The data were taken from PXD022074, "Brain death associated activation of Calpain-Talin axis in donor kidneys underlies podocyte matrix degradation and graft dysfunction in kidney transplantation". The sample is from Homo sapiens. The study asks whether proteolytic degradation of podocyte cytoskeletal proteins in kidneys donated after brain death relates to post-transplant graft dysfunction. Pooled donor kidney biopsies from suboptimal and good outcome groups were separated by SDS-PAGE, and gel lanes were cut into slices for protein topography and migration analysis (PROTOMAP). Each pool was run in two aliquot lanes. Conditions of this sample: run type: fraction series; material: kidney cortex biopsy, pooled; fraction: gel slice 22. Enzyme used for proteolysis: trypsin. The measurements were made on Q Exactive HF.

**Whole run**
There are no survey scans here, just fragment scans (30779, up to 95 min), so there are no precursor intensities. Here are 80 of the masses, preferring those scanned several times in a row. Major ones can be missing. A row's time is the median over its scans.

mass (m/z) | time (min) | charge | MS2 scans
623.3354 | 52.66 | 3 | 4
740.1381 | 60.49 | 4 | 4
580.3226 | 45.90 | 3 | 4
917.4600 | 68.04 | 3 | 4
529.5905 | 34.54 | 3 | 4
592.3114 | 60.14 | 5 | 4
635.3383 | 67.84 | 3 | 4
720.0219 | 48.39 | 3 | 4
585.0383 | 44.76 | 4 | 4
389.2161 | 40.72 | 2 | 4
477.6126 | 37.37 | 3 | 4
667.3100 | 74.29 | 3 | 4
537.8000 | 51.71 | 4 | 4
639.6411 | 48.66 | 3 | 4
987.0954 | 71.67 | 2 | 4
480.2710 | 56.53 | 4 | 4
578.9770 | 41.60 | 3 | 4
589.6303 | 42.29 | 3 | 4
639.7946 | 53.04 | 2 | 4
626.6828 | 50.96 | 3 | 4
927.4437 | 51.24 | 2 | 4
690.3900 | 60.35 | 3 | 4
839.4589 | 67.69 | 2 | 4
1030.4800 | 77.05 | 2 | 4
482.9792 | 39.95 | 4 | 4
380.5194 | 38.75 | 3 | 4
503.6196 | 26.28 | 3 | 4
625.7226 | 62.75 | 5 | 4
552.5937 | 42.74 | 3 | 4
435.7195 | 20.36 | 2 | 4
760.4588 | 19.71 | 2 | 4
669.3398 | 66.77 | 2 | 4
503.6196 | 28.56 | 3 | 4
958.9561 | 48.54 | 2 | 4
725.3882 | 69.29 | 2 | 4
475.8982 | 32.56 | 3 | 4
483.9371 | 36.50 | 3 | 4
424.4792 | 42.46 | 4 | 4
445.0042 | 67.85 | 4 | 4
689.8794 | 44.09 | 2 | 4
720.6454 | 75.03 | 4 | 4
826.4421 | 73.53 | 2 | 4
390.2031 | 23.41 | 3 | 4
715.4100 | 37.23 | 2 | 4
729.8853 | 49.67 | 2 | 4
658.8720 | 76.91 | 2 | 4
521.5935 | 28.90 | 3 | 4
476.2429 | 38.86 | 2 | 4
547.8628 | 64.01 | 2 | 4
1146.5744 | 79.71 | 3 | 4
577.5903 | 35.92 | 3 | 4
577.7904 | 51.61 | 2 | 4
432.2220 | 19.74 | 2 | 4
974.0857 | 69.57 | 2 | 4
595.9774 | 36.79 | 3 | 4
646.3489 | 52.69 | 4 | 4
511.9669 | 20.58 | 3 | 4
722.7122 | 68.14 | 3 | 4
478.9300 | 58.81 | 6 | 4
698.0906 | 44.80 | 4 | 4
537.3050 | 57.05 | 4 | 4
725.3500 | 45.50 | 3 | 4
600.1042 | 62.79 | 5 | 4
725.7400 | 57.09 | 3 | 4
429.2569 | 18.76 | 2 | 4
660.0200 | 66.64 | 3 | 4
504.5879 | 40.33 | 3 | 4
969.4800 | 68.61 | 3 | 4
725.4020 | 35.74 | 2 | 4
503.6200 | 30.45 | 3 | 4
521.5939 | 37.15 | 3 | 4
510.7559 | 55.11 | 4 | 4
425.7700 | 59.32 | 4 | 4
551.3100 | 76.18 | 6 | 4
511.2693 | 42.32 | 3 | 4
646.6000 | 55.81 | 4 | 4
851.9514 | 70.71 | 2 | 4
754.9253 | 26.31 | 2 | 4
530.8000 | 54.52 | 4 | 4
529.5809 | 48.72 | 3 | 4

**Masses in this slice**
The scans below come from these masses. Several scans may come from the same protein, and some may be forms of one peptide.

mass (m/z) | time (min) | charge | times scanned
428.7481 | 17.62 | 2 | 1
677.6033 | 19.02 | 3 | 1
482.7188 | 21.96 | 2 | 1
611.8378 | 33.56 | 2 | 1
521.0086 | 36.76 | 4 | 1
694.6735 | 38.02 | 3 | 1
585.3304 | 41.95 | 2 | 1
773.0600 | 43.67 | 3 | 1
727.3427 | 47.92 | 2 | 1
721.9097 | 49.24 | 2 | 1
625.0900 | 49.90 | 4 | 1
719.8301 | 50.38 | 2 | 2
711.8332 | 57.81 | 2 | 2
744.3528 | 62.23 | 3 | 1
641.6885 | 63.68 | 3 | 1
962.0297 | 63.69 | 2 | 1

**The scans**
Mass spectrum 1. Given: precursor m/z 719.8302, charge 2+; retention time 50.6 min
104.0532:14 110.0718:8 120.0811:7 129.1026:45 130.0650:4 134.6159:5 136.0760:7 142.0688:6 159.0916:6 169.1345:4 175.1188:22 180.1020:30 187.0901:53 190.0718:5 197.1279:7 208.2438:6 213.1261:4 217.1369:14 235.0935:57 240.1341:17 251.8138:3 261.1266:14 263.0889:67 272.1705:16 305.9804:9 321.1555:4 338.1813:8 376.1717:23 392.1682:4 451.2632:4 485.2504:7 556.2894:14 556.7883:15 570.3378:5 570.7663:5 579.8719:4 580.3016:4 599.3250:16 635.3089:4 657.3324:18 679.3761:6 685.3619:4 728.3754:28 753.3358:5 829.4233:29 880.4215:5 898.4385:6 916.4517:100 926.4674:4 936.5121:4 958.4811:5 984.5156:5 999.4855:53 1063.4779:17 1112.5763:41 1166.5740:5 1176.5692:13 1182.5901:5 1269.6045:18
Marked peaks: imm M 104.0532, imm F 120.0811, imm Y 136.0760, y1 175.1188, a2 235.0935, int LM[Oxidation] 261.1266, b2 263.0889, y2-NH3 321.1555, y2 338.1813, b3 376.1717, int MLM[Oxidation] 392.1682, y3 485.2504, y4 556.2894, y5 657.3324, y6 728.3754, y7 829.4233, y8-H2O 898.4385, y8 916.4517, y9-CH4SO 999.4855, y9 1063.4779, y10-CH4SO 1112.5763, y10 1176.5692
Best hit: MMLM[Oxidation]STATAFYR (confident)
Source protein: Microsomal glutathione S-transferase 1 (MGST1, P10620)

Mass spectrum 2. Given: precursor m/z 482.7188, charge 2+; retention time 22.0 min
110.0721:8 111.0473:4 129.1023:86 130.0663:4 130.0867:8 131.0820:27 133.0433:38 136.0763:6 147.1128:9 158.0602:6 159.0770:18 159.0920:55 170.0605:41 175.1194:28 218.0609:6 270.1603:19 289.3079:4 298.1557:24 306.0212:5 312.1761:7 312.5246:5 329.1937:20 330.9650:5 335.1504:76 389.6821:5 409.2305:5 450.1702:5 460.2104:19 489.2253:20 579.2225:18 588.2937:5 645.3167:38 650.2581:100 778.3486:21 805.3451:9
Marked peaks: imm C(cam) 133.0433, imm W 159.0920, y1 175.1194, b2-NH3 298.1557, y2 335.1504, y6²⁺ 389.6821, y3 450.1702, y4 579.2225, y5 650.2581, y6 778.3486
Best hit: WKAEDC[Carbamidomethyl]R (confident)
Source protein: EKC/KEOPS complex subunit LAGE3 (LAGE3, Q14657)

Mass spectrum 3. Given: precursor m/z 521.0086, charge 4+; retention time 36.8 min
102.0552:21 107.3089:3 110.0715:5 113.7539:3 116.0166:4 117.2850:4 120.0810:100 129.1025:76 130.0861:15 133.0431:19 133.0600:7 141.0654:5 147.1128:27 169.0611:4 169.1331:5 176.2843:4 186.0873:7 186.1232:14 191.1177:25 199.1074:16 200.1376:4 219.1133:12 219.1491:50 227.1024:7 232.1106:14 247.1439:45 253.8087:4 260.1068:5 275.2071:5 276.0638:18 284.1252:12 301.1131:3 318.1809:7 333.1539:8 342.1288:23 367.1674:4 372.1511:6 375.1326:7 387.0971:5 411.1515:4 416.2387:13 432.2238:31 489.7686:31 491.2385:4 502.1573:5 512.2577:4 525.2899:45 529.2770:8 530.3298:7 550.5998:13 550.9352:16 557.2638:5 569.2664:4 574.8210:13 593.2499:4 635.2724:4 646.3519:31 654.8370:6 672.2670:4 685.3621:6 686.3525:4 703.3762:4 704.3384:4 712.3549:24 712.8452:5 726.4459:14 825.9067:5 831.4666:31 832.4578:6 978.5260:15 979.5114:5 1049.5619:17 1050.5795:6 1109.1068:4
Marked peaks: imm E 102.0552, imm F 120.0810, y1-H2O 129.1025, y1-NH3 130.0861, imm C(cam) 133.0431, y1 147.1128, int AN 186.0873, int GK 186.1232, int FA-CO 191.1177, int PE-CO 199.1074, int AK 200.1376, int FA 219.1133, a2 219.1491, int PE 227.1024, int C[Carbamidomethyl]V-CO 232.1106, b2 247.1439, int C[Carbamidomethyl]V 260.1068, y2 275.2071, int DC[Carbamidomethyl] 276.0638, int GEN 301.1131, b3 318.1809, int FAN 333.1539, int PED 342.1288, int GENA 372.1511, int DC[Carbamidomethyl]V 375.1326, y8²⁺ 416.2387, b4 432.2238, y9²⁺ 489.7686, int PEDC[Carbamidomethyl] 502.1573, y10²⁺ 525.2899, b5 529.2770, y15³⁺ 550.5998, y15³⁺ iso1 550.9352, y11²⁺ 574.8210, y6 646.3519, y12²⁺ 654.8370, int PEDC[Carbamidomethyl]VA 672.2670, y13²⁺ 712.3549, y8 831.4666, y9 978.5260, y10 1049.5619
Best hit: VFANPEDC[Carbamidomethyl]VAFGKGENAKK (confident)
Source protein: Microsomal glutathione S-transferase 1 (MGST1, P10620)

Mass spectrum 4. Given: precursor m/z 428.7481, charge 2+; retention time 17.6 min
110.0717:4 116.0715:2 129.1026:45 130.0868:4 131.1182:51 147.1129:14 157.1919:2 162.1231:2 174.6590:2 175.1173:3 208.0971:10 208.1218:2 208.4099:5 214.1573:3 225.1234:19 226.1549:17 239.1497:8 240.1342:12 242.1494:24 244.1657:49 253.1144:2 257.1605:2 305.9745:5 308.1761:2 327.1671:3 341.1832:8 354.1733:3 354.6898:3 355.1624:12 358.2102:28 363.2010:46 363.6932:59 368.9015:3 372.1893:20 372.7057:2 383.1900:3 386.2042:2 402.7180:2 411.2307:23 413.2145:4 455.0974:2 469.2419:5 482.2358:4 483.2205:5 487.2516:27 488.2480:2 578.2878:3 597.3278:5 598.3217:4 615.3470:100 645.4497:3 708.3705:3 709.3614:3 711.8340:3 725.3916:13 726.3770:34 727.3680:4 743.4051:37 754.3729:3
Marked peaks: y1-H2O 129.1026, y1-NH3 130.0868, y1 147.1129, a2 214.1573, b2-NH3 225.1234, y2-H2O 226.1549, b2 242.1494, y2 244.1657, int QK 257.1605, y5²⁺ 308.1761, y3-NH3 341.1832, y3 358.2102, y6-H2O²⁺ 363.2010, y6-NH3²⁺ 363.6932, int KEN 372.1893, int QKE 386.2042, y4-H2O 469.2419, y4 487.2516, y5-NH3 598.3217, y5 615.3470, y6-H2O 725.3916, y6-NH3 726.3770, y6 743.4051
Best hit: IQKENPK (confident)
Source protein: CDGSH iron-sulfur domain-containing protein 2 (CISD2, Q8N5K1)

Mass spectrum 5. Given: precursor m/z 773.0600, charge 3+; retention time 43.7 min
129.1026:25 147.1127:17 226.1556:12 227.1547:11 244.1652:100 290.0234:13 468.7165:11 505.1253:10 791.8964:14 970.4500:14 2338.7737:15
Marked peaks: y1-H2O 129.1026, y1 147.1127, y2-H2O 226.1556, y2 244.1652, b13²⁺ 791.8964, b8 970.4500
Best hit: AQQEERLDEINKQFLDDPK selected as M+1 (possible)
Source protein: Allograft inflammatory factor 1 (AIF1, P55008), if the peptide is right

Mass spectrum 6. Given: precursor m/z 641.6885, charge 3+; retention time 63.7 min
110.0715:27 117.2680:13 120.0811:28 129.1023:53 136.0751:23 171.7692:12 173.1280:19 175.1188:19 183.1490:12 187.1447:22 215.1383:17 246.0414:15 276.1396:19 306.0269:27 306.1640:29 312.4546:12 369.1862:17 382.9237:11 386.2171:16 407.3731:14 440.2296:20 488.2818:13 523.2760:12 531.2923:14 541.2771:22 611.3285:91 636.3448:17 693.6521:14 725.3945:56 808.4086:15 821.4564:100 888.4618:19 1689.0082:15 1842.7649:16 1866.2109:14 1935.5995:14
Marked peaks: imm H 110.0715, imm Y 136.0751, y1 175.1188, int TI-CO 187.1447, int TI 215.1383, y5²⁺ 306.1640, y3-NH3 369.1862, y3 386.2171, b3 440.2296, b4-H2O 523.2760, b4 541.2771, y5 611.3285, b5-H2O 636.3448, b6 725.3945, y7 821.4564, b7 888.4618
Best hit: [Delta:H(2)C(2)]-IYHTIAYLTPLPQPNR (probable)
Source protein: Microsomal glutathione S-transferase 1 (MGST1, P10620)

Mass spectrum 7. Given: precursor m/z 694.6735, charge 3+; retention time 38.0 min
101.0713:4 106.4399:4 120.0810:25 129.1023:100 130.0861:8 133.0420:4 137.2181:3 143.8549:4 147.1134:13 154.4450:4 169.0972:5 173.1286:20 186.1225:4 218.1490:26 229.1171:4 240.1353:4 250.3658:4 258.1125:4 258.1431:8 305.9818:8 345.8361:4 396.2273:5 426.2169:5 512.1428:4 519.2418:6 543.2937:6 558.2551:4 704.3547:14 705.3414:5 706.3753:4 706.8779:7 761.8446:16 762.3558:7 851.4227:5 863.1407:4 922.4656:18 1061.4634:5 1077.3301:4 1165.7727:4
Marked peaks: imm F 120.0810, y1-H2O 129.1023, y1-NH3 130.0861, imm C(cam) 133.0420, y1 147.1134, y2 218.1490, y8²⁺ 426.2169, y5 519.2418, b5-NH3 543.2937, y7 704.3547, y14²⁺ 761.8446, y8 851.4227, y9 922.4656, b9 1061.4634
Best hit: KVFANPEDC[Carbamidomethyl]VAFGKGEN[Deamidated]AK (probable)
Source protein: Microsomal glutathione S-transferase 1 (MGST1, P10620)

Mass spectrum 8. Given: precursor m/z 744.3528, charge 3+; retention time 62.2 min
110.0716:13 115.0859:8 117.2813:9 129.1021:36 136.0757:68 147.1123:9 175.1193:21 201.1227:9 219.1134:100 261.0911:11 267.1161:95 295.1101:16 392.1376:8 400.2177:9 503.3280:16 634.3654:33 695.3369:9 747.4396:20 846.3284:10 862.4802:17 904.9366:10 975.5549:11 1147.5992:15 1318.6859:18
Marked peaks: imm Y 136.0757, y1 175.1193, int SL 201.1227, int ME 261.0911, a2 267.1161, b2 295.1101, y4 503.3280, y5 634.3654, y7 862.4802, y8 975.5549, y10 1147.5992, y12 1318.6859
Best hit: YMEFDLNGNGDIDIMSLKR (probable)
Source protein: Allograft inflammatory factor 1 (AIF1, P55008)

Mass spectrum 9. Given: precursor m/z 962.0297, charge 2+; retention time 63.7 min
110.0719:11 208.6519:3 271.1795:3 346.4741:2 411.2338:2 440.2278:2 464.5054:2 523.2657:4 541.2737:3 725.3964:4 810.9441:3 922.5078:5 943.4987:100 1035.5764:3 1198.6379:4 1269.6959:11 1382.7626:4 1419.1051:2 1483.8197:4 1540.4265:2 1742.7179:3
Marked peaks: imm H 110.0719, b3 440.2278, b4-H2O 523.2657, b4 541.2737, b6 725.3964, y14²⁺ 810.9441, y8 922.5078, y11 1269.6959, y12 1382.7626, y13 1483.8197
Best hit: [Delta:H(2)C(2)]-IYHTIAYLTPLPQPNR (possible)
Source protein: Microsomal glutathione S-transferase 1 (MGST1, P10620), if the peptide is right

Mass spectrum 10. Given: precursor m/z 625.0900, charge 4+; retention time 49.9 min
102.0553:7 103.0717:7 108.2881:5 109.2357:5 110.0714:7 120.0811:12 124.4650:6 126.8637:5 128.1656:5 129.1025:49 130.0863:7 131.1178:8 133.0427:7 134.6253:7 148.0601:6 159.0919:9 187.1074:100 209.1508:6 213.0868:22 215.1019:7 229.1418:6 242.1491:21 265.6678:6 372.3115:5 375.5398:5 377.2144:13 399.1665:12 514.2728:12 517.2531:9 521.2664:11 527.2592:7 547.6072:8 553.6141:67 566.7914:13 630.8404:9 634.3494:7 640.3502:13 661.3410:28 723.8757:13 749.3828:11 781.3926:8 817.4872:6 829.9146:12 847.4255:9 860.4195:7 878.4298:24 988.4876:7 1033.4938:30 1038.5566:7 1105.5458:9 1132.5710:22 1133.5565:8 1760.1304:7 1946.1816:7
Marked peaks: imm E 102.0553, y1-H2O 129.1025, y1-NH3 130.0863, imm C(cam) 133.0427, b2 242.1491, y4 521.2664, y5 634.3494, b11²⁺ 640.3502, y6 749.3828, y7-H2O 860.4195, y7 878.4298, y9 1105.5458
Best hit: IQKENPKVVNEINIEDLC[Carbamidomethyl]LTK (probable)
Source protein: CDGSH iron-sulfur domain-containing protein 2 (CISD2, Q8N5K1)
Looks chimeric with: DVPDWKVGESVFHTTR (3+, m/z 624.98): b2 215.1019, y3 377.2144, y4 514.2728, y5 661.3410, y9 1033.4938, y10 1132.5710

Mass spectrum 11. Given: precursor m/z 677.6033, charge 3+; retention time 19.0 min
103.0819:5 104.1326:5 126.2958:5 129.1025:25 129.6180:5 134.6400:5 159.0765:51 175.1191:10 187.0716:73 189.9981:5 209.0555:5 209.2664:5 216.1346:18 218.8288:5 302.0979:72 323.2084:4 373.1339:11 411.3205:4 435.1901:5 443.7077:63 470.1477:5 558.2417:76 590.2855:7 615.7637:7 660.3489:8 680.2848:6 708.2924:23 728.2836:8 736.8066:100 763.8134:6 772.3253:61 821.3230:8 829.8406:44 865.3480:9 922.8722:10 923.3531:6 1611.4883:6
Marked peaks: a2 159.0765, y1 175.1191, b2 187.0716, b3 302.0979, b4 373.1339, y8-NH3²⁺ 435.1901, y8²⁺ 443.7077, b5-H2O 470.1477, y11²⁺ 558.2417, y15²⁺ 708.2924, y16²⁺ 736.8066, y17-NH3²⁺ 763.8134, y17²⁺ 772.3253, y18-NH3²⁺ 821.3230, y18²⁺ 829.8406, y20²⁺ 922.8722
Best hit: DADADAGGGADGGDGRGGHSC[Carbamidomethyl]R (probable)
Source protein: EKC/KEOPS complex subunit LAGE3 (LAGE3, Q14657)

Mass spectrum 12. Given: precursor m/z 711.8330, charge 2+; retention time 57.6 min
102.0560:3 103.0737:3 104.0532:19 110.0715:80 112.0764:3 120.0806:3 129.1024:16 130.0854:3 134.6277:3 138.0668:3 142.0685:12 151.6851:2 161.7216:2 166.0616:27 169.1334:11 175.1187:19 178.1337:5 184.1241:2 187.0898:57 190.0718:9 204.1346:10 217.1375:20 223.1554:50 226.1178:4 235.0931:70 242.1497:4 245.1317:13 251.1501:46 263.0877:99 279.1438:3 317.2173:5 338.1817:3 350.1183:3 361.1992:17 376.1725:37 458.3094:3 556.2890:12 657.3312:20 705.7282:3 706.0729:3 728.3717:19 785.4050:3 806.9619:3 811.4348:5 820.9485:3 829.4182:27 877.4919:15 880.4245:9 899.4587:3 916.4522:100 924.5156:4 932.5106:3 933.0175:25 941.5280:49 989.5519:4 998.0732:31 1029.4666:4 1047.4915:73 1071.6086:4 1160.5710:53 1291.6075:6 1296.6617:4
Relative to scan 1, this peptide measures about 15.99 Da lighter. Recurring here: scan 1's b3, y1, y2, y4, y5, y6, y7 and y8. Moved by the same mass: scan 1's y9 to 1047.4915, y10 to 1160.5710.
Marked peaks: imm M 104.0532, imm F 120.0806, y1 175.1187, int ML-CO 217.1375, a2 235.0931, int ML 245.1317, b2 263.0877, y2 338.1817, b3 376.1725, y4 556.2890, y5 657.3312, y6 728.3717, y7 829.4182, y8 916.4522, y9 1047.4915, y10 1160.5710, y11 1291.6075
Best hit: MMLMSTATAFYR (confident)
Source protein: Microsomal glutathione S-transferase 1 (MGST1, P10620)

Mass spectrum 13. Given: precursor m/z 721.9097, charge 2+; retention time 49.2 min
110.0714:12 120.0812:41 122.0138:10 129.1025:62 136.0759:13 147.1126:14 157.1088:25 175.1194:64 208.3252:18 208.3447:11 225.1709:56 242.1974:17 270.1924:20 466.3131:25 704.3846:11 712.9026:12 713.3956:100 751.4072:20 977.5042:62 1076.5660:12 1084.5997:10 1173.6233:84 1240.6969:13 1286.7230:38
Marked peaks: imm F 120.0812, y1-H2O 157.1088, y1 175.1194, a2 242.1974, b2 270.1924, b4 466.3131, precursor-H2O²⁺ 712.9026, precursor-NH3²⁺ 713.3956, y7 751.4072, y9 977.5042, y10 1076.5660, y11 1173.6233, y12 1286.7230
Best hit: RLPVPESITGFAR (confident)
Source protein: CDGSH iron-sulfur domain-containing protein 2 (CISD2, Q8N5K1)

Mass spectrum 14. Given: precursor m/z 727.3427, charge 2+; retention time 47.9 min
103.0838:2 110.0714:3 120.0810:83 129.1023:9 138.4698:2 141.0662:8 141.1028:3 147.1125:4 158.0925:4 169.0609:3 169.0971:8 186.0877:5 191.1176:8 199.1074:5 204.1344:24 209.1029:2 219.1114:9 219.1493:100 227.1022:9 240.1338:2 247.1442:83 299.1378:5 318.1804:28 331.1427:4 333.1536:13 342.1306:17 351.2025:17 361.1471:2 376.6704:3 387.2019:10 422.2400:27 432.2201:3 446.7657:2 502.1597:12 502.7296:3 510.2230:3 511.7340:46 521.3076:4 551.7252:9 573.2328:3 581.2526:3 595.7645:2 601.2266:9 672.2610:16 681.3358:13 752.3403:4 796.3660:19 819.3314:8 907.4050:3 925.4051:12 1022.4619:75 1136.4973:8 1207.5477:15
Compared with scan 3, this peptide measures about 627.33 Da lighter. The peaks in common include that scan's b2, b3, b4 and y1. Shifted by that mass: that scan's y8 to 204.1344 (y2 here).
Marked peaks: imm F 120.0810, y1-H2O 129.1023, y1 147.1125, int AN-CO 158.0925, int AN 186.0877, int FA-CO 191.1176, int PE-CO 199.1074, y2 204.1344, int FA 219.1114, a2 219.1493, int PE 227.1022, b2 247.1442, b3 318.1804, int C[Carbamidomethyl]VA 331.1427, int FAN 333.1536, int PED 342.1306, y3 351.2025, y4 422.2400, b4 432.2201, int PEDC[Carbamidomethyl] 502.1597, y9-H2O²⁺ 502.7296, y9²⁺ 511.7340, y5 521.3076, y11-NH3²⁺ 595.7645, int PEDC[Carbamidomethyl]V 601.2266, int PEDC[Carbamidomethyl]VA 672.2610, y6 681.3358, y7 796.3660, y8-H2O 907.4050, y8 925.4051, y9 1022.4619, y10 1136.4973, y11 1207.5477
Best hit: VFANPEDC[Carbamidomethyl]VAFGK (confident)
Source protein: Microsomal glutathione S-transferase 1 (MGST1, P10620)

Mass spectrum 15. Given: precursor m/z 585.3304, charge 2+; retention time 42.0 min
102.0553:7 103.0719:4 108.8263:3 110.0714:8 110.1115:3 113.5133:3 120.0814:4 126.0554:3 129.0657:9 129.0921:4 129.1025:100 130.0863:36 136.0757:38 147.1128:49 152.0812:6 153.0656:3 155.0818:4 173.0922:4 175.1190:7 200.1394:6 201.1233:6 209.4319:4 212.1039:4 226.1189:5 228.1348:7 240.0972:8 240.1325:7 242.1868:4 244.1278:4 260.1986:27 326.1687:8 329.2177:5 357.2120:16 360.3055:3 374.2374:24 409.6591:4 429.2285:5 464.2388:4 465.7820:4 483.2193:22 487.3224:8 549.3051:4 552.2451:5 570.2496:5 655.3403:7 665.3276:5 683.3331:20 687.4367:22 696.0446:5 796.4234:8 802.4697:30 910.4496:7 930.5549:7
Marked peaks: y1-H2O 129.1025, y1-NH3 130.0863, y1 147.1128, int IN-CO 200.1394, int SL 201.1233, a2 212.1039, int IN 228.1348, b2 240.0972, y2-H2O 242.1868, int KD 244.1278, y2 260.1986, y3-NH3 357.2120, y3 374.2374, y8²⁺ 465.7820, b4 483.2193, y4 487.3224, b5-H2O 552.2451, b5 570.2496, a6 655.3403, b6-H2O 665.3276, b6 683.3331, y6 687.4367, b7 796.4234, y7 802.4697, b8 910.4496, y8 930.5549
Best hit: [Gln->pyro-Glu]-QQKDSLINLK (confident)
Source protein: CDGSH iron-sulfur domain-containing protein 2 (CISD2, Q8N5K1)

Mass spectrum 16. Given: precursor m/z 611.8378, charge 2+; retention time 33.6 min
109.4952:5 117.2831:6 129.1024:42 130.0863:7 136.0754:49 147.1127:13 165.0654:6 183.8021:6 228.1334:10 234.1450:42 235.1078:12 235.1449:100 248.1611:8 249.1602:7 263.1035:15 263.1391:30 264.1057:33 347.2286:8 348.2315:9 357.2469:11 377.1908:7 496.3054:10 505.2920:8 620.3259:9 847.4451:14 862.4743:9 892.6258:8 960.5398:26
Marked peaks: y1-H2O 129.1024, y1-NH3 130.0863, imm Y 136.0754, y1 147.1127, int IN 228.1334, a2 235.1449, y2 248.1611, b2 263.1391, a3 348.2315, y4 505.2920, y5 620.3259, y7 847.4451, y8 960.5398
Best hit: VYINLDKETK (confident)
Source protein: NADH dehydrogenase [ubiquinone] iron-sulfur protein 6, mitochondrial (NDUFS6, O75380)

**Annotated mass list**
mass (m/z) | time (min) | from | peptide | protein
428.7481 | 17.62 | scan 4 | IQKENPK | CISD2
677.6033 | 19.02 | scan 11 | DADADAGGGADGGDGRGGHSC[Carbamidomethyl]R | LAGE3
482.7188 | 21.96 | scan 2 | WKAEDC[Carbamidomethyl]R | LAGE3
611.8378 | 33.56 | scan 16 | VYINLDKETK | NDUFS6
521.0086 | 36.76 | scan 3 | VFANPEDC[Carbamidomethyl]VAFGKGENAKK | MGST1
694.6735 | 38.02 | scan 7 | KVFANPEDC[Carbamidomethyl]VAFGKGEN[Deamidated]AK | MGST1
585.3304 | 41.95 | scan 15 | [Gln->pyro-Glu]-QQKDSLINLK | CISD2
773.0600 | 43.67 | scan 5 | AQQEERLDEINKQFLDDPK selected as M+1 (uncertain) | AIF1, if the peptide is right
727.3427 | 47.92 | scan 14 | VFANPEDC[Carbamidomethyl]VAFGK | MGST1
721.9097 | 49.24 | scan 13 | RLPVPESITGFAR | CISD2
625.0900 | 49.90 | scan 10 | IQKENPKVVNEINIEDLC[Carbamidomethyl]LTK | CISD2
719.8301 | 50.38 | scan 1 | MMLM[Oxidation]STATAFYR | MGST1
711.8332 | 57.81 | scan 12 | MMLMSTATAFYR | MGST1
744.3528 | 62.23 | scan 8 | YMEFDLNGNGDIDIMSLKR | AIF1
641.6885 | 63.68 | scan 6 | [Delta:H(2)C(2)]-IYHTIAYLTPLPQPNR | MGST1
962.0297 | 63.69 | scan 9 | [Delta:H(2)C(2)]-IYHTIAYLTPLPQPNR (only a guess) | MGST1, if the peptide is right

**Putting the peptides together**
- Scans 1, 3, 6, 7, 12 and 14: 5 peptides of Microsomal glutathione S-transferase 1 (MGST1, P10620). These scans cover residues 27-38, 42-61 and 115-130 of its 155 residues. Scan 9 may belong here too.
- Scans 2 and 11: 2 peptides of EKC/KEOPS complex subunit LAGE3 (LAGE3, Q14657). These scans cover residues 3-24 and 108-114 of its 143 residues.
- Scans 4, 10, 13 and 15: 4 peptides of CDGSH iron-sulfur domain-containing protein 2 (CISD2, Q8N5K1). These scans cover residues 20-32 and 65-95 of its 135 residues.